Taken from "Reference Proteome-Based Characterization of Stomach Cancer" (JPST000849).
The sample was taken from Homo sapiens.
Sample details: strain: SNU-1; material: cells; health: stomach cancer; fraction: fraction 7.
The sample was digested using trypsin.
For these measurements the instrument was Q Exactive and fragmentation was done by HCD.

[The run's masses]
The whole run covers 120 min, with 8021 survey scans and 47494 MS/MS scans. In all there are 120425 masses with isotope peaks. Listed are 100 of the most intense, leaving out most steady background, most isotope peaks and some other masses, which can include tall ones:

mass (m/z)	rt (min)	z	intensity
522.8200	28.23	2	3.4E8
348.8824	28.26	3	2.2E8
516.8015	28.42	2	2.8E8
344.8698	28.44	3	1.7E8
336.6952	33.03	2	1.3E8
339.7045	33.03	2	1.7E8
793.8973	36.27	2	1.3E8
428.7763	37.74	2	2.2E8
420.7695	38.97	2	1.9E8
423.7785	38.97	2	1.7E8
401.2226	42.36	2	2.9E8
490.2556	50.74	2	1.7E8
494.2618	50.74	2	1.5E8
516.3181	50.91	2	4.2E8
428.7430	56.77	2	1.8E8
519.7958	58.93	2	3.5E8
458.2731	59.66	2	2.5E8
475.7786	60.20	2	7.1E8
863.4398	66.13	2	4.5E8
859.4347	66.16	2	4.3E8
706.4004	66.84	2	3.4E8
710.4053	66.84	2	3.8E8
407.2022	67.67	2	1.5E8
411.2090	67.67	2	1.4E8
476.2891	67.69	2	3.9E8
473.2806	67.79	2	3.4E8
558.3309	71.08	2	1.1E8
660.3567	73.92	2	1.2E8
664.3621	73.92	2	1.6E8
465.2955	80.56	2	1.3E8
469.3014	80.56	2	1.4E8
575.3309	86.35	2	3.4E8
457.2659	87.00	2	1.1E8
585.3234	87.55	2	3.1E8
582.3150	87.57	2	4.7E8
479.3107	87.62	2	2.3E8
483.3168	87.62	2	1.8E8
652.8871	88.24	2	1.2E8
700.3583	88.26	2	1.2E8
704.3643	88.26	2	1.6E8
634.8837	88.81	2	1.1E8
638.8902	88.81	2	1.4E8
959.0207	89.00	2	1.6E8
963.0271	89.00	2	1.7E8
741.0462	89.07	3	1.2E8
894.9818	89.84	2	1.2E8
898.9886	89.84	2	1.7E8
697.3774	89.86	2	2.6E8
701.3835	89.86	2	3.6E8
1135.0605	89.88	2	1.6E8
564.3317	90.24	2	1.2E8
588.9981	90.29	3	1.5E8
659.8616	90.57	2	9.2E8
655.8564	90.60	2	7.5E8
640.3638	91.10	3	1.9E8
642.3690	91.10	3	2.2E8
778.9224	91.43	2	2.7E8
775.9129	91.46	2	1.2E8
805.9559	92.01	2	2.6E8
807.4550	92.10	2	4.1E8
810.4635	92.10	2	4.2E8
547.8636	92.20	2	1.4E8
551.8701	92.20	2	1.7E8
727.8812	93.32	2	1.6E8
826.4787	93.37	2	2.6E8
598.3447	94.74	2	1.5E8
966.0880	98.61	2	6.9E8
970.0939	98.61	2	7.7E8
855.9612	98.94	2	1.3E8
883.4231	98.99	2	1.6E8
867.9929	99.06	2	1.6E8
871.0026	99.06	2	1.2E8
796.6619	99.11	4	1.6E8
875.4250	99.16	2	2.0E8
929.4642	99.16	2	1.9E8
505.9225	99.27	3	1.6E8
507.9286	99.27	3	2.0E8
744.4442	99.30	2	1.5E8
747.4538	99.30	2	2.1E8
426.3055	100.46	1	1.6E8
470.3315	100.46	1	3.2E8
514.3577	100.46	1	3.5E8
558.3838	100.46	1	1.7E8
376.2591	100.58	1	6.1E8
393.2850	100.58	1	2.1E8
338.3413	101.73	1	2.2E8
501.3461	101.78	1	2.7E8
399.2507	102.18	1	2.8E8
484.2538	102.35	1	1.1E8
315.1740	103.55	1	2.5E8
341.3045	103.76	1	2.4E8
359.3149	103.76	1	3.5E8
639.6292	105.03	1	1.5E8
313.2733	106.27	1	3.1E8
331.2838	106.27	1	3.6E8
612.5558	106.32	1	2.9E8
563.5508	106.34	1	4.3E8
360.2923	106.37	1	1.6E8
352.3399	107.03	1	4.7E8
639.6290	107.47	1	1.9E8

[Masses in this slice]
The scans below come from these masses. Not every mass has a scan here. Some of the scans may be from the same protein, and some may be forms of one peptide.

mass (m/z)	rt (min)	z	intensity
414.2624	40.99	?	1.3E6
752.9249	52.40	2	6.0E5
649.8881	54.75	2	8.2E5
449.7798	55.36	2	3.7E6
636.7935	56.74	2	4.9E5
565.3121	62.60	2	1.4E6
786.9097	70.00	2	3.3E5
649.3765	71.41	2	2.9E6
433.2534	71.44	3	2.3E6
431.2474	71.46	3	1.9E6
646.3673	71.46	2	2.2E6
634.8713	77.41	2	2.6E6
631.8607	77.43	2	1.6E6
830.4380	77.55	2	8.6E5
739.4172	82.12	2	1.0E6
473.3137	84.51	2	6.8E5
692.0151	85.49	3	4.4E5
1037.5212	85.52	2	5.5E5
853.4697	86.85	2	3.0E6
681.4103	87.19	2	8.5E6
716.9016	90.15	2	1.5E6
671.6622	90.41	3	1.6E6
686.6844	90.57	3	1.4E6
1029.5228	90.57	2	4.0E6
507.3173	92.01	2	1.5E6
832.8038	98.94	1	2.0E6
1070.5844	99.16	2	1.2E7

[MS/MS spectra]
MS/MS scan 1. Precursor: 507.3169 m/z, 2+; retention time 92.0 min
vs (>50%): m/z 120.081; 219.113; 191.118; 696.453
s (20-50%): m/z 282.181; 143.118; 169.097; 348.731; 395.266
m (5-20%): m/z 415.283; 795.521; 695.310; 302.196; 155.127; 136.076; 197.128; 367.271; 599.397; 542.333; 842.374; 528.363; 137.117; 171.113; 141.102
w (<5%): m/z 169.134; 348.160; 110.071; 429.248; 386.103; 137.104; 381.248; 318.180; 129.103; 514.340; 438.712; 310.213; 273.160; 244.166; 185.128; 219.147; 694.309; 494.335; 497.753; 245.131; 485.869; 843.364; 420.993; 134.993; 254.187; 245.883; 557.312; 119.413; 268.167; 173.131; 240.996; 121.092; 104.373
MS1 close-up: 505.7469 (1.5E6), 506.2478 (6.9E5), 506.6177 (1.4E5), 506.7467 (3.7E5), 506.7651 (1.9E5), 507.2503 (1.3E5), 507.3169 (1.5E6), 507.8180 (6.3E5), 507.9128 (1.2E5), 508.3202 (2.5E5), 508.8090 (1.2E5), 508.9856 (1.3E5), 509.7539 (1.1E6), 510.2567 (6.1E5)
Candidate sequences: {"AFVPAILFK[+8.0142]": "confident, 99%"}
What each peak is: 155.127 y1 +K[+8.0142], 302.196 y2 +F, 415.283 y3 +L, 528.363 y4 +I, 599.397 y5 +A, 696.453 y6 +P, 348.731 y6^2, 795.521 y7 +V, 219.113 b2 +AF, 318.180 b3 +V, 137.117 y1-18, 191.118 a2, 141.102 internal PA-28, 169.097 internal PA, 169.134 internal VP-28, 185.128 internal AI, 197.128 internal VP, 268.167 internal VPA, 282.181 internal PAI, 381.248 internal VPAI, 395.266 internal PAIL, 542.333 internal PAILF, 120.081 imm(F)

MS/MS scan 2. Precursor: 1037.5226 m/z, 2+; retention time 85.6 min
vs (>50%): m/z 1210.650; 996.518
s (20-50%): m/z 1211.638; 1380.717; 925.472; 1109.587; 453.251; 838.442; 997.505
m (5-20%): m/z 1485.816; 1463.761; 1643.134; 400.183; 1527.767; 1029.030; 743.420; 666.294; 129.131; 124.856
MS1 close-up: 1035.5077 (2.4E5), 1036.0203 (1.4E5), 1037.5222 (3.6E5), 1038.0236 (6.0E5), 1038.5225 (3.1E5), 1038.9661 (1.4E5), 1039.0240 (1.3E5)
Candidate sequences: {"LGNDFM[+15.9949]GITLASSQAVSNAR[+6.0201]": "fairly confident, 90%"}
What each peak is: 453.251 y4, 838.442 y8, 925.472 y9 +S, 996.518 y10 +A, 1109.587 y11 +L, 1210.650 y12 +T, 1527.767 y15 +M[+15.9949]GI, 400.183 b4

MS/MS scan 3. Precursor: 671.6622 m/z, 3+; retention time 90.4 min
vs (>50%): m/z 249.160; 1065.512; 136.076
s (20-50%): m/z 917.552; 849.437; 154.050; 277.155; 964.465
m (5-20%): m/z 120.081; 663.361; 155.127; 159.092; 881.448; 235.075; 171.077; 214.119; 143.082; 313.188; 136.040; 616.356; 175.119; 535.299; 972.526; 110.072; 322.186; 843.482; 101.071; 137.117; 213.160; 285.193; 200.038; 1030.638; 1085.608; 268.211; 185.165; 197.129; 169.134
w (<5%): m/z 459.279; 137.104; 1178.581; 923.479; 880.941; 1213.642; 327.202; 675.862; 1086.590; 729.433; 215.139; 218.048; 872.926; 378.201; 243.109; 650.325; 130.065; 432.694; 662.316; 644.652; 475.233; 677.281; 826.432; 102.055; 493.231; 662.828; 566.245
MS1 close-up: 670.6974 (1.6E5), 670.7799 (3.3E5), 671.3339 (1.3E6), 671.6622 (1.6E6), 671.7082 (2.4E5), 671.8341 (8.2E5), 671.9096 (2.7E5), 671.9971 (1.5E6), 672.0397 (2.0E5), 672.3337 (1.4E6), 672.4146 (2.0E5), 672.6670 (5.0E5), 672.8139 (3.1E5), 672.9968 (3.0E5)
Candidate sequences: {"SM[+15.9949]QNWHQLENLSNFIK[+8.0142]": "confident, 98%"}
What each peak is: 155.127 y1 +K[+8.0142], 268.211 y2 +I, 616.356 y5 +SNF, 729.433 y6 +L, 843.482 y7 +N, 972.526 y8 +E, 1085.608 y9 +L, 675.862 y11^2 +HQ, 235.075 b2 +SM[+15.9949], 137.117 y1-18, 880.941 y14-18^2, 881.448 y14-17^2, 171.077 b2-64, 101.071 imm(Q), 102.055 imm(E), 110.072 imm(H), 120.081 imm(F), 159.092 imm(W)

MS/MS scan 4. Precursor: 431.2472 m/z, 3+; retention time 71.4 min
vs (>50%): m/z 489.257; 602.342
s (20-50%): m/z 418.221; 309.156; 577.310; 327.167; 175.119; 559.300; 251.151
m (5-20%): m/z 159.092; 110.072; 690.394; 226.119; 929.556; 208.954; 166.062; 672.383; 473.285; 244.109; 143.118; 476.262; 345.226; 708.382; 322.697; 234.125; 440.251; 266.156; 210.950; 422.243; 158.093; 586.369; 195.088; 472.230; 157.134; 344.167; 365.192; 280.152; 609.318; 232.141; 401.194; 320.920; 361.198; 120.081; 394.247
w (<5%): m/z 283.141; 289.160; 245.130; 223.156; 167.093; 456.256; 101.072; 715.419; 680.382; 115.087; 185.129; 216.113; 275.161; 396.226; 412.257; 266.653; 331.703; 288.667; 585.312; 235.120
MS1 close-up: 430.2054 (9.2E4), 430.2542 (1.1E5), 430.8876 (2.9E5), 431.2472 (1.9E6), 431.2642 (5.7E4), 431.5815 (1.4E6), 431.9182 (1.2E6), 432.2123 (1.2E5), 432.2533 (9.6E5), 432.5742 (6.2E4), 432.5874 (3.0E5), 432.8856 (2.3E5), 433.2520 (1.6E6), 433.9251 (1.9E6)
Candidate sequences: {"IHPQTIIAGWR": "confident, 99%"}
What each peak is: 175.119 y1 +R, 361.198 y2 +W, 418.221 y3 +G, 489.257 y4 +A, 245.130 y4^2, 602.342 y5 +I, 715.419 y6 +I, 251.151 b2 +IH, 476.262 b4 +PQ, 577.310 b5 +T, 289.160 b5^2, 690.394 b6 +I, 158.093 y1-17, 401.194 y3-17, 472.230 y4-17, 585.312 y5-17, 559.300 b5-18, 280.152 b5-18^2, 672.383 b6-18, 223.156 a2, 157.134 internal IA-28, 185.129 internal IA, 216.113 internal GW-28, 226.119 internal PQ, 235.120 internal HP, 244.109 internal GW, 309.156 internal PQT-18, 327.167 internal PQT, 440.251 internal PQTI, 101.072 imm(Q), 110.072 imm(H), 159.092 imm(W)

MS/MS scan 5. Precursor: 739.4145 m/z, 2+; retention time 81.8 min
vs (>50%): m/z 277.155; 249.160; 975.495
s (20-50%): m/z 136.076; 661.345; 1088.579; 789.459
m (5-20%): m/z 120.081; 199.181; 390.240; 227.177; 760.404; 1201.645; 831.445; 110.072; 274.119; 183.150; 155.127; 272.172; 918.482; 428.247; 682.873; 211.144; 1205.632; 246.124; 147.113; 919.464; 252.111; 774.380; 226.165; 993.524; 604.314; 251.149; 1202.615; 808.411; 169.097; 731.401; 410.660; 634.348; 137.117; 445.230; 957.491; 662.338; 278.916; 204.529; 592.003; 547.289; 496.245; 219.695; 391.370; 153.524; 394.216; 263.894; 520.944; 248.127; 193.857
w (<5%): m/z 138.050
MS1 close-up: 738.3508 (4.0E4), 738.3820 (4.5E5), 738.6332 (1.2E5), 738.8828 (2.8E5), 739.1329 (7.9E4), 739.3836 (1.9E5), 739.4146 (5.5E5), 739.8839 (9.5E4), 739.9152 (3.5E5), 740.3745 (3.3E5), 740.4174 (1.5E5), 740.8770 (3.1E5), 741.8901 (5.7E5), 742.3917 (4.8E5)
Candidate sequences: {"YLILGSAVGGGYTAK[+8.0142]": "confident, 99%"}
What each peak is: 155.127 y1 +K[+8.0142], 226.165 y2 +A, 547.289 y5 +GYT, 604.314 y6 +G, 661.345 y7 +G, 760.404 y8 +V, 831.445 y9 +A, 918.482 y10 +S, 975.495 y11 +G, 1088.579 y12 +L, 1201.645 y13 +I, 277.155 b2 +YL, 390.240 b3 +I, 137.117 y1-18, 957.491 y11-18, 249.160 a2, 199.181 internal LI-28, 227.177 internal LI, 136.076 imm(Y)

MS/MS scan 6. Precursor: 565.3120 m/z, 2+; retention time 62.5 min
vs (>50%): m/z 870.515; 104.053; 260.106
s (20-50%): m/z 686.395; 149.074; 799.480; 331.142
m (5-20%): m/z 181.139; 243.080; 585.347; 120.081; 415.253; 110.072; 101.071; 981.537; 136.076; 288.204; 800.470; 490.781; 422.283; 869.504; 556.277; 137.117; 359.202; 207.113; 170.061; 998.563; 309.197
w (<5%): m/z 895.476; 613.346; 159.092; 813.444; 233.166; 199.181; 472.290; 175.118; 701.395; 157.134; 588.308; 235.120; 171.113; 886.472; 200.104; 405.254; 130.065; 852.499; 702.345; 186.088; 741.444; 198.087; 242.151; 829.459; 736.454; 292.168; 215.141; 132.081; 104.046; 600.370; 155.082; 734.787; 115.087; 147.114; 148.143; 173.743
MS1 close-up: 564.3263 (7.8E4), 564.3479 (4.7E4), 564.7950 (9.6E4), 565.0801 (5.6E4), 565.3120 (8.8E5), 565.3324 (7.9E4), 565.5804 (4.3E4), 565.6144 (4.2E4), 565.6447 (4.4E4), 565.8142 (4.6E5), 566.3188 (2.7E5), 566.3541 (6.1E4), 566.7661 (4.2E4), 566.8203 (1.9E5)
Candidate sequences: {"MQALTYLQR[+6.0201]": "confident, 99%"}
What each peak is: 181.139 y1 +R[+6.0201], 309.197 y2 +Q, 422.283 y3 +L, 585.347 y4 +Y, 686.395 y5 +T, 799.480 y6 +L, 870.515 y7 +A, 260.106 b2 +MQ, 331.142 b3 +A, 292.168 y2-17, 405.254 y3-17, 852.499 y7-18, 490.781 y8-18^2, 243.080 b2-17, 200.104 internal QA, 215.141 internal LT, 242.151 internal LQ, 101.071 imm(Q), 104.053 imm(M), 136.076 imm(Y)

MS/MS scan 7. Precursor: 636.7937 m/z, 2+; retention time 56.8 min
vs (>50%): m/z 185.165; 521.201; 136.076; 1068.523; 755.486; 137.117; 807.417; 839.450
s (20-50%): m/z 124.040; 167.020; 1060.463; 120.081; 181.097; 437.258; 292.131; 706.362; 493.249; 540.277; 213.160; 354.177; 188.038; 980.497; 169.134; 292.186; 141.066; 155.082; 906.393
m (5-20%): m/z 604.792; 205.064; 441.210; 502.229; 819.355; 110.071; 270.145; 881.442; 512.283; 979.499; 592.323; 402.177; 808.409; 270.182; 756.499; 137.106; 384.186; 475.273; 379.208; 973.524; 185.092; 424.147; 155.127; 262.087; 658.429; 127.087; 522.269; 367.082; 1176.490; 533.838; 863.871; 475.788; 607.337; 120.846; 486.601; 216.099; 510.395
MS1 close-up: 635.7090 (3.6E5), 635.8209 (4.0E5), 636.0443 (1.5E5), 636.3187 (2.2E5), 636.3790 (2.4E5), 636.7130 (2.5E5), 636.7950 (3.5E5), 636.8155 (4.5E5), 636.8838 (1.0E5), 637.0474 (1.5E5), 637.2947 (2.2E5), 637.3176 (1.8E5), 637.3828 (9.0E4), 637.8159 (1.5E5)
Candidate sequences: {"GM[+15.9949]GGFTNVNFGR": "confident, 99%"}
What each peak is: 379.208 y3 +FGR, 493.249 y4 +N, 592.323 y5 +V, 706.362 y6 +N, 807.417 y7 +T, 1068.523 y10 +GGF, 205.064 b2 +GM[+15.9949], 262.087 b3 +G, 141.066 b2-64, 402.177 b5-64, 604.792 precursor-64^2, 120.081 imm(F)

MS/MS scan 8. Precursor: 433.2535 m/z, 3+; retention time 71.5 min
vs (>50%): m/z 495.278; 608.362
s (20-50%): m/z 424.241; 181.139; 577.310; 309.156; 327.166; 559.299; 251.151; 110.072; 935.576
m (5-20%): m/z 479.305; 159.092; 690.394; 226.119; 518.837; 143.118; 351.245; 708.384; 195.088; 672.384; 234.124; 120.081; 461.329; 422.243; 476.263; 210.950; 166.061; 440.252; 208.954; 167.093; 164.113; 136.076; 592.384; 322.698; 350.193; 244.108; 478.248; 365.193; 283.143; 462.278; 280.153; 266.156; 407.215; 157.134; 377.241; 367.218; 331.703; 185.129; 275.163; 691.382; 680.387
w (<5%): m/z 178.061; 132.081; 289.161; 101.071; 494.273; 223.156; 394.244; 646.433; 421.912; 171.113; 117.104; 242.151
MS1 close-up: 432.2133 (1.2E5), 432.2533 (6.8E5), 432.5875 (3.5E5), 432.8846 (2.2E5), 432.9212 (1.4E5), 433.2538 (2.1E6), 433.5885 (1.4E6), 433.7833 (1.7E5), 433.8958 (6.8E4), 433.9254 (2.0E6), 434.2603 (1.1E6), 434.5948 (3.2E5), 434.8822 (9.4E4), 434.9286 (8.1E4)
Compared with scan 4, the neutral mass is about 6.02 Da heavier. Shared peaks include scan 4's b2, b4, b5, b5^2 and b6. Moved by the same mass: scan 4's y1 to 181.139, y2 to 367.218, y3 to 424.241, y4 to 495.278, y5 to 608.362.
Candidate sequences: {"IHPQTIIAGWR[+6.0201]": "confident, 99%"}
What each peak is: 181.139 y1 +R[+6.0201], 367.218 y2 +W, 424.241 y3 +G, 495.278 y4 +A, 608.362 y5 +I, 251.151 b2 +IH, 476.263 b4 +PQ, 577.310 b5 +T, 289.161 b5^2, 690.394 b6 +I, 164.113 y1-17, 350.193 y2-17, 407.215 y3-17, 478.248 y4-17, 559.299 b5-18, 280.153 b5-18^2, 672.384 b6-18, 223.156 a2, 157.134 internal IA-28, 185.129 internal IA, 226.119 internal PQ, 242.151 internal IAG, 244.108 internal GW, 309.156 internal PQT-18, 327.166 internal PQT, 440.252 internal PQTI, 101.071 imm(Q), 110.072 imm(H), 159.092 imm(W)

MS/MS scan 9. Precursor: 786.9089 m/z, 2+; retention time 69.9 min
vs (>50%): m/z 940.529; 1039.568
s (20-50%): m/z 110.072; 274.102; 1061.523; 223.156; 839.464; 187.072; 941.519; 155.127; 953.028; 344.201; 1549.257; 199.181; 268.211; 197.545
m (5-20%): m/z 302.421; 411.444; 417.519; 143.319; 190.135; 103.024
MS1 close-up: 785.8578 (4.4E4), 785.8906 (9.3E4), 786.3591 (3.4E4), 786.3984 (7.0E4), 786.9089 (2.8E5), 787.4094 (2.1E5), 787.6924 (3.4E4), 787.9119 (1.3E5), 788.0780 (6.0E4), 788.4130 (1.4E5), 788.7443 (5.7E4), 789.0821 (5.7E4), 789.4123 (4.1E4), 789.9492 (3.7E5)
Candidate sequences: {"DASLM[+15.9949]VTNDGATILK[+8.0142]": "confident, 99%"}
What each peak is: 155.127 y1 +K[+8.0142], 268.211 y2 +L, 839.464 y8, 940.529 y9 +T, 1039.568 y10 +V, 187.072 b2 +DA, 274.102 b3 +S

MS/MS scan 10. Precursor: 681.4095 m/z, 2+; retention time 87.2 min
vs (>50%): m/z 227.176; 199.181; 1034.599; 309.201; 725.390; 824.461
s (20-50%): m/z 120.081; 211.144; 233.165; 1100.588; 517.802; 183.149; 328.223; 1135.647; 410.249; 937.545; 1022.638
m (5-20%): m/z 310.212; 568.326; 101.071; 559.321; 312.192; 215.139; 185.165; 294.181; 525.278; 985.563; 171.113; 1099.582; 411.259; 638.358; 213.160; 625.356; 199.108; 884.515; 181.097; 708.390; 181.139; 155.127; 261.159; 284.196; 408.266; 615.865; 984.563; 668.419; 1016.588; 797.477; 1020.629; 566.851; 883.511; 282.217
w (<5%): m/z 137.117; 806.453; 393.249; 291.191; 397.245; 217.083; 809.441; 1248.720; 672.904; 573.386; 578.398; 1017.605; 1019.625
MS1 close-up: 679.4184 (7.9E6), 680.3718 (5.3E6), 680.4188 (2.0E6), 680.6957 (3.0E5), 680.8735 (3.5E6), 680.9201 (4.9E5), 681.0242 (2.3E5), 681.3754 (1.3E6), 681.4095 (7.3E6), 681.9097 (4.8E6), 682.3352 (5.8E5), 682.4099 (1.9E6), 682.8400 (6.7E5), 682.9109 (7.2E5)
Candidate sequences: {"ILTPLVSLDTPGK[+8.0142]": "confident, 99%"}
What each peak is: 155.127 y1 +K[+8.0142], 309.201 y3 +PG, 410.249 y4 +T, 525.278 y5 +D, 638.358 y6 +L, 725.390 y7 +S, 824.461 y8 +V, 937.545 y9 +L, 1034.599 y10 +P, 517.802 y10^2, 1135.647 y11 +T, 568.326 y11^2, 1248.720 y12 +L, 227.176 b2 +IL, 328.223 b3 +T, 137.117 y1-18, 291.191 y3-18, 806.453 y8-18, 1016.588 y10-18, 559.321 y11-18^2, 615.865 y12-18^2, 310.212 b3-18, 199.181 a2, 171.113 internal TP-28, 181.097 internal TP-18, 183.149 internal PL-28, 185.165 internal LV-28, 199.108 internal TP, 211.144 internal PL, 213.160 internal LV, 215.139 internal LT, 217.083 internal DT, 294.181 internal LTP-18, 312.192 internal LTP, 397.245 internal PLVS, 411.259 internal TPLV, 625.356 internal PLVSLD

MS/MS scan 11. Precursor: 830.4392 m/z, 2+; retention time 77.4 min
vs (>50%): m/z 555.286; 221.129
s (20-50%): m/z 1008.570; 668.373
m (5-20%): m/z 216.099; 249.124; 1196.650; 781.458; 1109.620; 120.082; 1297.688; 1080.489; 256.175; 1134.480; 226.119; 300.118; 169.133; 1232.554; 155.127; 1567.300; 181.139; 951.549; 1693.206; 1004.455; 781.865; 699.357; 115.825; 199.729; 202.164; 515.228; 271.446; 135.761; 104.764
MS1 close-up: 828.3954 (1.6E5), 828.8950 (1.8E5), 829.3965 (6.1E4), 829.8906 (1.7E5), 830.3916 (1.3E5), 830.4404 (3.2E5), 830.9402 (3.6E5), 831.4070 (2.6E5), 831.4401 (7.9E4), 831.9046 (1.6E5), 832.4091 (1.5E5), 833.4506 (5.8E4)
Candidate sequences: {"TFNTSTGGLLLPSDTK[+8.0142]": "confident, 99%"}
What each peak is: 155.127 y1 +K[+8.0142], 256.175 y2 +T, 555.286 y5 +PSD, 668.373 y6 +L, 781.458 y7 +L, 951.549 y9 +GL, 1008.570 y10 +G, 1109.620 y11 +T, 1196.650 y12 +S, 1297.688 y13 +T, 249.124 b2 +TF, 221.129 a2, 216.099 internal NT, 300.118 internal PSD, 120.082 imm(F)

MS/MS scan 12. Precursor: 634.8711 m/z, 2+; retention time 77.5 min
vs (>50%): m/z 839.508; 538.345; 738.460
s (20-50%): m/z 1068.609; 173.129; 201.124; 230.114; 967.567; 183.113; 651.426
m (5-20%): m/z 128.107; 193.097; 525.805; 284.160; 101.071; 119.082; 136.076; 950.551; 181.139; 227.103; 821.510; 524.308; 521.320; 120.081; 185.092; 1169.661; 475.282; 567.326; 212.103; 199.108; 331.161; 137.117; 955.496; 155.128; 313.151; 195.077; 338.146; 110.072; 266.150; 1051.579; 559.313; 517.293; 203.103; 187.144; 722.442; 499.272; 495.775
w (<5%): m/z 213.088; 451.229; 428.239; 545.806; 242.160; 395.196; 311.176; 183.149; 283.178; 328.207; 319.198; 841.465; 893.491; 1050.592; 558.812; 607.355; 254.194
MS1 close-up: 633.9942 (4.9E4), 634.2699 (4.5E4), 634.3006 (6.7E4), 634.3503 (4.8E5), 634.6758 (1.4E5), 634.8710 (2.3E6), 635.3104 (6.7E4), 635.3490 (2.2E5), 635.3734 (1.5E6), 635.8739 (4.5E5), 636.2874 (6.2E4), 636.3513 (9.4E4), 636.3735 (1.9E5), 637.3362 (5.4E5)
Candidate sequences: {"VTTQTSLPLFR[+6.0201]": "confident, 99%"}
What each peak is: 181.139 y1 +R[+6.0201], 328.207 y2 +F, 538.345 y4 +PL, 651.426 y5 +L, 738.460 y6 +S, 839.508 y7 +T, 967.567 y8 +Q, 1068.609 y9 +T, 1169.661 y10 +T, 201.124 b2 +VT, 521.320 y4-17, 475.282 y8-18^2, 1051.579 y9-17, 525.805 y9-18^2, 183.113 b2-18, 284.160 b3-18, 173.129 a2, 185.092 internal TT-18, 203.103 internal TT, 212.103 internal TQ-18, 230.114 internal TQ, 313.151 internal TTQ-18, 331.161 internal TTQ, 101.071 imm(Q), 120.081 imm(F)

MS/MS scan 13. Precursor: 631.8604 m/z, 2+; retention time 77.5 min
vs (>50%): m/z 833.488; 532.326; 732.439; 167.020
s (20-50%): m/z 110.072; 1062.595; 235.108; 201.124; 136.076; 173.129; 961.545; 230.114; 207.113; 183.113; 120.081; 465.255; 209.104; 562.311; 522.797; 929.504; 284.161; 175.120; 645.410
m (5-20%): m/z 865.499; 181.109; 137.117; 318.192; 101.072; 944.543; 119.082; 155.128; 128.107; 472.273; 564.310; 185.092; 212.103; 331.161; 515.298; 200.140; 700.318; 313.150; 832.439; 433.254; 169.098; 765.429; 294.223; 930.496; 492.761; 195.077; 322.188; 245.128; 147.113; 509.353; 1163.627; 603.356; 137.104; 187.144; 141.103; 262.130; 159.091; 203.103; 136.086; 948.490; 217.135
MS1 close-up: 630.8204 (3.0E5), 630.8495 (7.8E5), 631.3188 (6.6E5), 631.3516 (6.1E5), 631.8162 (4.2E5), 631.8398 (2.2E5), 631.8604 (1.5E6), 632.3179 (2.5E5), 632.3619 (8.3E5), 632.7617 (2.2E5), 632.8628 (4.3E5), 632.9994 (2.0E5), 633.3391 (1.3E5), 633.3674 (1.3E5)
Relative to scan 12, the neutral mass is about 6.02 Da lighter. The peaks in common include that scan's b2. Shifted by that mass: that scan's y1 to 175.120, y2 to 322.188, y4 to 532.326, y5 to 645.410, y6 to 732.439.
Candidate sequences: {"VTTQTSLPLFR": "confident, 99%"}
What each peak is: 175.120 y1 +R, 322.188 y2 +F, 532.326 y4 +PL, 645.410 y5 +L, 732.439 y6 +S, 833.488 y7 +T, 961.545 y8 +Q, 1062.595 y9 +T, 1163.627 y10 +T, 201.124 b2 +VT, 515.298 y4-17, 472.273 y8-18^2, 522.797 y9-18^2, 183.113 b2-18, 284.161 b3-18, 173.129 a2, 185.092 internal TT-18, 203.103 internal TT, 212.103 internal TQ-18, 230.114 internal TQ, 313.150 internal TTQ-18, 331.161 internal TTQ, 101.072 imm(Q), 120.081 imm(F)

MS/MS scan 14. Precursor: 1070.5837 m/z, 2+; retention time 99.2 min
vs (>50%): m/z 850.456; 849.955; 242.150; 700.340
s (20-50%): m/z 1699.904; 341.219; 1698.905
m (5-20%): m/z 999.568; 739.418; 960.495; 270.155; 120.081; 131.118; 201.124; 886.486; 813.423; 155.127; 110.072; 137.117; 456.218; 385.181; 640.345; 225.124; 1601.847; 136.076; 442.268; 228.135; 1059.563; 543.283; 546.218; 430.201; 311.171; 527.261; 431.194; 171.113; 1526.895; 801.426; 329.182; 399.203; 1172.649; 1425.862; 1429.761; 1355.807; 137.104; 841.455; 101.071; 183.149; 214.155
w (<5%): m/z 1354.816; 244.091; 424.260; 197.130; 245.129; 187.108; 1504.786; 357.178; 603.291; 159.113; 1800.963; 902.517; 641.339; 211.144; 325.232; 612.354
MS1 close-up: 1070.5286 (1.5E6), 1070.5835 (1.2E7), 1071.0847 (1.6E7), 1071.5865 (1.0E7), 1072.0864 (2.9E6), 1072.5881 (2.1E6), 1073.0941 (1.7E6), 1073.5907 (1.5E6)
Candidate sequences: {"IQVTPPGFQLVFLPFADDK[+8.0142]": "confident, 99%"}
What each peak is: 155.127 y1 +K[+8.0142], 270.155 y2 +D, 385.181 y3 +D, 456.218 y4 +A, 603.291 y5 +F, 700.340 y6 +P, 813.423 y7 +L, 960.495 y8 +F, 1059.563 y9 +V, 1172.649 y10 +L, 1504.786 y13 +GFQ, 1601.847 y14 +P, 801.426 y14^2, 1698.905 y15 +P, 849.955 y15^2, 242.150 b2 +IQ, 341.219 b3 +V, 442.268 b4 +T, 137.117 y1-18, 1429.761 y12-18, 225.124 b2-17, 424.260 b4-18, 214.155 a2, 183.149 internal LP-28, 201.124 internal VT, 211.144 internal LP, 228.135 internal QV, 245.129 internal PF, 311.171 internal QVT-18, 329.182 internal QVT, 399.203 internal PPGF, 431.194 internal PFAD, 527.261 internal PPGFQ, 546.218 internal PFADD, 640.345 internal PPGFQL, 101.071 imm(Q), 120.081 imm(F), 850.456 y15^2 13C, 1699.904 y15 13C

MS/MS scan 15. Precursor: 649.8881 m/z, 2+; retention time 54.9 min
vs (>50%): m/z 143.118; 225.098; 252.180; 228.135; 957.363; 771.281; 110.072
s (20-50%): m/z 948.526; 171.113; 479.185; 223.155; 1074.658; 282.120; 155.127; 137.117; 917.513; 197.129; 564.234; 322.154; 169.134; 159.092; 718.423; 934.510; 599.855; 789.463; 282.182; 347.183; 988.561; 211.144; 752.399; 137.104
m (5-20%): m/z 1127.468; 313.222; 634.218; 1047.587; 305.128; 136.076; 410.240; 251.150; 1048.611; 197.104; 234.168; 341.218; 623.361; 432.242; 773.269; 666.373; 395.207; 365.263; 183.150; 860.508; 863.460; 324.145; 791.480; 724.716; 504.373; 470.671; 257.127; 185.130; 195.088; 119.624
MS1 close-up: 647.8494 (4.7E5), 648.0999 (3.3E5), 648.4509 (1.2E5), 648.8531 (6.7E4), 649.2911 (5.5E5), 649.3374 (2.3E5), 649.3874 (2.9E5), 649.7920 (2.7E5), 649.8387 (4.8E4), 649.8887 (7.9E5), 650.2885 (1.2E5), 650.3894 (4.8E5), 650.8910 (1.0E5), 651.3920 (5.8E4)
Candidate sequences: {"SHGLLVQQALPK[+8.0142]": "confident, 99%"}
What each peak is: 155.127 y1 +K[+8.0142], 252.180 y2 +P, 365.263 y3 +L, 791.480 y7, 1074.658 y10 +GLL, 225.098 b2 +SH, 282.120 b3 +G, 395.207 b4 +L, 863.460 b8, 432.242 b8^2, 934.510 b9 +A, 1047.587 b10 +L, 137.117 y1-18, 234.168 y2-18, 197.104 a2, 282.182 internal ALP, 341.218 internal LVQ, 410.240 internal QALP, 110.072 imm(H)

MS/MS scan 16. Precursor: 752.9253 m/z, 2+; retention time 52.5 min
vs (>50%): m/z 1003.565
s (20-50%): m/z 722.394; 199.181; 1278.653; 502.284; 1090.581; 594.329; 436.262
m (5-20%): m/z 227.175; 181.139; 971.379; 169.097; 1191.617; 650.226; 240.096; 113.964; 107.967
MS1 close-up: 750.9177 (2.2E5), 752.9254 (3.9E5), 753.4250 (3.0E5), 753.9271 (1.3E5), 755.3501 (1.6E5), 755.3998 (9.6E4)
Candidate sequences: {"LLSTSPALQGTPASR[+6.0201]": "confident, 99%"}
What each peak is: 181.139 y1 +R[+6.0201], 436.262 y4 +PAS, 594.329 y6 +GT, 722.394 y7 +Q, 1003.565 y10 +PAL, 1090.581 y11 +S, 1278.653 y13 +ST, 227.175 b2 +LL, 502.284 b5 +STS, 199.181 a2, 169.097 internal PA

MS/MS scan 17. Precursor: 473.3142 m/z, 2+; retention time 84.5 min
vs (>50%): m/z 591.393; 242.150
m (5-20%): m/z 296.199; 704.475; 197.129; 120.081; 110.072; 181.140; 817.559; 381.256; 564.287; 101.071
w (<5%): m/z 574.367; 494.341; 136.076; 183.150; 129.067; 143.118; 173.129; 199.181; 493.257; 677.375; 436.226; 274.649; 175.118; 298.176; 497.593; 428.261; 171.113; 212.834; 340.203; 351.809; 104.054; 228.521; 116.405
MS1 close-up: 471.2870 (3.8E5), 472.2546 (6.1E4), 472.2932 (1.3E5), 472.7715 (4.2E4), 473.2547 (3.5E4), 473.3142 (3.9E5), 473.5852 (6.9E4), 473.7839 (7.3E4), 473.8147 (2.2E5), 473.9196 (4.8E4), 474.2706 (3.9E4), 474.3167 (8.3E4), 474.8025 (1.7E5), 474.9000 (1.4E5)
Candidate sequences: {"GALLPLSIR[+6.0201]": "confident, 99%"}
What each peak is: 181.140 y1 +R[+6.0201], 381.256 y3 +SI, 494.341 y4 +L, 591.393 y5 +P, 296.199 y5^2, 704.475 y6 +L, 817.559 y7 +L, 129.067 b2 +GA, 242.150 b3 +L, 574.367 y5-17, 101.071 a2, 298.176 internal PLS

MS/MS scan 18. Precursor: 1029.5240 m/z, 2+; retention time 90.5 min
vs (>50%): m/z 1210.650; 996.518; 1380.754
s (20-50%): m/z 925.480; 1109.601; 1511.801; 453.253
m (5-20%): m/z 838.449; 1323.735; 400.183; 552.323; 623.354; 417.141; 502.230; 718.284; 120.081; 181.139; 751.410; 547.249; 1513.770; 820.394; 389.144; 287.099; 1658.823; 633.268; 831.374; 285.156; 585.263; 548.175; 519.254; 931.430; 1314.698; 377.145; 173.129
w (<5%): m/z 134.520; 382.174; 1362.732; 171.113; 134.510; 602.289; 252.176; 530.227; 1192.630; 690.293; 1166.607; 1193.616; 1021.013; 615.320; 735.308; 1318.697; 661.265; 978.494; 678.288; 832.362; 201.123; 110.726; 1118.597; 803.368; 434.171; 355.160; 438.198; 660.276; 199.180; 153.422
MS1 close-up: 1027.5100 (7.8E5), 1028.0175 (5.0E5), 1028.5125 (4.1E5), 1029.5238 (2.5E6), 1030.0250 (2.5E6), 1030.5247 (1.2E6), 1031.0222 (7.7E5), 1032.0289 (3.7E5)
Compared with scan 2, the neutral mass is about 16.00 Da lighter. Recurring here: scan 2's b4, y4, y8, y9, y10, y11 and y12. Moved by the same mass: scan 2's y15 to 1511.801.
Candidate sequences: {"LGNDFMGITLASSQAVSNAR[+6.0201]": "confident, 99%"}
What each peak is: 181.139 y1 +R[+6.0201], 252.176 y2 +A, 453.253 y4 +SN, 552.323 y5 +V, 623.354 y6 +A, 751.410 y7 +Q, 838.449 y8 +S, 925.480 y9 +S, 996.518 y10 +A, 1109.601 y11 +L, 1210.650 y12 +T, 1323.735 y13 +I, 1380.754 y14 +G, 1511.801 y15 +M, 171.113 b2 +LG, 285.156 b3 +N, 400.183 b4 +D, 547.249 b5 +F, 678.288 b6 +M, 735.308 b7 +G, 1192.630 y12-18, 1193.616 y12-17, 1362.732 y14-18, 382.174 b4-18, 530.227 b5-17, 660.276 b6-18, 661.265 b6-17, 718.284 b7-17, 831.374 b8-17, 931.430 b9-18, 519.254 a5, 1021.013 precursor-17^2, 287.099 internal GND, 377.145 internal NDF, 434.171 internal GNDF, 120.081 imm(F)

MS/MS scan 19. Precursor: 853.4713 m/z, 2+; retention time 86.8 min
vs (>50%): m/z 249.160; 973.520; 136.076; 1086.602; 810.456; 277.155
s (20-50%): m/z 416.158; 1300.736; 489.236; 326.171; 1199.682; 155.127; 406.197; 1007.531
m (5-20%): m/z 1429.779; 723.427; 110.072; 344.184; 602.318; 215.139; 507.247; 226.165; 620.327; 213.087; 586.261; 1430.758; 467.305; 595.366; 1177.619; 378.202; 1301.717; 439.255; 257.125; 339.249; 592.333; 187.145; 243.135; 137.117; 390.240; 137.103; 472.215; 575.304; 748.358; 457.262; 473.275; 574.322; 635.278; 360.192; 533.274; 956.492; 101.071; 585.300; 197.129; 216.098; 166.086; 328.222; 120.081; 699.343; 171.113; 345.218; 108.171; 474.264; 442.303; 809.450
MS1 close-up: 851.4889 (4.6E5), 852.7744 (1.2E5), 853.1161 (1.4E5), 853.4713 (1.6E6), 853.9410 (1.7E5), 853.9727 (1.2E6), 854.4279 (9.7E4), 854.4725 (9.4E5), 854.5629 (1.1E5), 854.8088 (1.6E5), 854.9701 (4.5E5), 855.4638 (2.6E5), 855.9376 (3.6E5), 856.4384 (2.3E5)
Candidate sequences: {"YLETLLYSQQQLAK[+8.0142]": "confident, 99%"}
What each peak is: 155.127 y1 +K[+8.0142], 226.165 y2 +A, 339.249 y3 +L, 467.305 y4 +Q, 595.366 y5 +Q, 723.427 y6 +Q, 810.456 y7 +S, 973.520 y8 +Y, 1086.602 y9 +L, 1199.682 y10 +L, 1300.736 y11 +T, 1429.779 y12 +E, 277.155 b2 +YL, 406.197 b3 +E, 507.247 b4 +T, 620.327 b5 +L, 137.117 y1-18, 956.492 y8-17, 489.236 b4-18, 602.318 b5-18, 249.160 a2, 378.202 a3, 592.333 a5, 187.145 internal TL-28, 197.129 internal TL-18, 215.139 internal TL, 216.098 internal SQ, 243.135 internal LE, 257.125 internal QQ, 326.171 internal LET-18, 328.222 internal TLL, 344.184 internal LET, 390.240 internal LLY, 472.215 internal SQQQ, 101.071 imm(Q), 136.076 imm(Y)

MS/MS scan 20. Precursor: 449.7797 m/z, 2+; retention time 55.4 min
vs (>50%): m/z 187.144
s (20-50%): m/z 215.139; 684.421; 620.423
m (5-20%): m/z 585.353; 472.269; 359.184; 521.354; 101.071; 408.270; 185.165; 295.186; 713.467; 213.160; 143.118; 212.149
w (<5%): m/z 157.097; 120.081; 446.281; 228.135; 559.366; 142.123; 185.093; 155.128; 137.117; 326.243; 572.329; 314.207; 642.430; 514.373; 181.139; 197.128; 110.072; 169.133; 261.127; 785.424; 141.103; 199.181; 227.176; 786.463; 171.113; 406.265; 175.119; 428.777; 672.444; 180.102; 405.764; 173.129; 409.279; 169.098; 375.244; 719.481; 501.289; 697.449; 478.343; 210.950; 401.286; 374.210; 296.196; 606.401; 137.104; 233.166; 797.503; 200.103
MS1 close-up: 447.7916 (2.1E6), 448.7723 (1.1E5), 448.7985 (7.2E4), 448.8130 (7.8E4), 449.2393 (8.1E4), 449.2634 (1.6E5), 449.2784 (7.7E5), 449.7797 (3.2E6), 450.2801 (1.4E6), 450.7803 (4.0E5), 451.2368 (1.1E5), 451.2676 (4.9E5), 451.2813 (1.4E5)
Candidate sequences: {"TLVLLM[+15.9949]GK[+8.0142]": "confident, 99%"}
What each peak is: 155.128 y1 +K[+8.0142], 212.149 y2 +G, 359.184 y3 +M[+15.9949], 472.269 y4 +L, 585.353 y5 +L, 684.421 y6 +V, 797.503 y7 +L, 215.139 b2 +TL, 314.207 b3 +V, 137.117 y1-18, 295.186 y3-64, 408.270 y4-64, 521.354 y5-64, 620.423 y6-64, 197.128 b2-18, 296.196 b3-18, 409.279 b4-18, 187.144 a2, 185.165 internal LV-28, 199.181 internal LL-28, 213.160 internal LV, 227.176 internal LL, 261.127 internal LM[+15.9949], 326.243 internal LVL, 374.210 internal LLM[+15.9949]

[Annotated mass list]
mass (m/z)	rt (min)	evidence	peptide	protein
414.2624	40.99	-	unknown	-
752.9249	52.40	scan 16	LLSTSPALQGTPASR[+6.0201]	NCDN
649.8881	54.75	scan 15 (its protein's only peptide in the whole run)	SHGLLVQQALPK[+8.0142]	NT5C3A (rests on one peptide)
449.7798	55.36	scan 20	TLVLLM[+15.9949]GK[+8.0142]	PFN1
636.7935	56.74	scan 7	GM[+15.9949]GGFTNVNFGR	DNAJB1
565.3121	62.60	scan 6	MQALTYLQR[+6.0201]	GBF1
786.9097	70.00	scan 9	DASLM[+15.9949]VTNDGATILK[+8.0142]	CCT2
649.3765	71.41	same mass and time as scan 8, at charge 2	IHPQTIIAGWR[+6.0201]	CCT2
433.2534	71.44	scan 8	IHPQTIIAGWR[+6.0201]	CCT2
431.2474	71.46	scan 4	IHPQTIIAGWR	CCT2
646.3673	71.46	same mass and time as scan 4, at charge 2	IHPQTIIAGWR	CCT2
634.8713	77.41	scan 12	VTTQTSLPLFR[+6.0201]	SNX1
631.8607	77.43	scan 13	VTTQTSLPLFR	SNX1
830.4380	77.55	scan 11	TFNTSTGGLLLPSDTK[+8.0142]	XRCC6
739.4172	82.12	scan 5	YLILGSAVGGGYTAK[+8.0142]	OPA1
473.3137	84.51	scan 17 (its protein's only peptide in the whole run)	GALLPLSIR[+6.0201]	EXOC2 (rests on one peptide)
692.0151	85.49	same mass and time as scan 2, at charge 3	LGNDFM[+15.9949]GITLASSQAVSNAR[+6.0201]	GLOD4
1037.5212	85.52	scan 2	LGNDFM[+15.9949]GITLASSQAVSNAR[+6.0201]	GLOD4
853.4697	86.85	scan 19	YLETLLYSQQQLAK[+8.0142]	SNX1
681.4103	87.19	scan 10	ILTPLVSLDTPGK[+8.0142]	GLOD4
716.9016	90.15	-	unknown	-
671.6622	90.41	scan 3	SM[+15.9949]QNWHQLENLSNFIK[+8.0142]	CNN2
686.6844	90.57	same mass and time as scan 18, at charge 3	LGNDFMGITLASSQAVSNAR[+6.0201]	GLOD4
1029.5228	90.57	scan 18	LGNDFMGITLASSQAVSNAR[+6.0201]	GLOD4
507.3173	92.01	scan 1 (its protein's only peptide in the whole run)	AFVPAILFK[+8.0142]	UPF2 (rests on one peptide)
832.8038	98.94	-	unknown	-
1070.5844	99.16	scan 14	IQVTPPGFQLVFLPFADDK[+8.0142]	XRCC6

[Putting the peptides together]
- Scans 2, 10 and 18: 2 peptides of Glyoxalase domain-containing protein 4 (GLOD4, Q9HC38). These scans cover residues 97-116 and 240-252 of its 313 residues.
- Scans 4, 8 and 9: 2 peptides of T-complex protein 1 subunit beta (CCT2, P78371). These scans cover residues 58-72 and 121-131 of its 535 residues.
- Scans 11 and 14: 2 peptides of X-ray repair cross-complementing protein 6 (XRCC6, P12956). These scans cover residues 302-317 and 425-443 of its 609 residues.
- Scans 12, 13 and 19: 2 peptides of Sorting nexin-1 (SNX1, Q13596). These scans cover residues 167-177 and 496-509 of its 522 residues.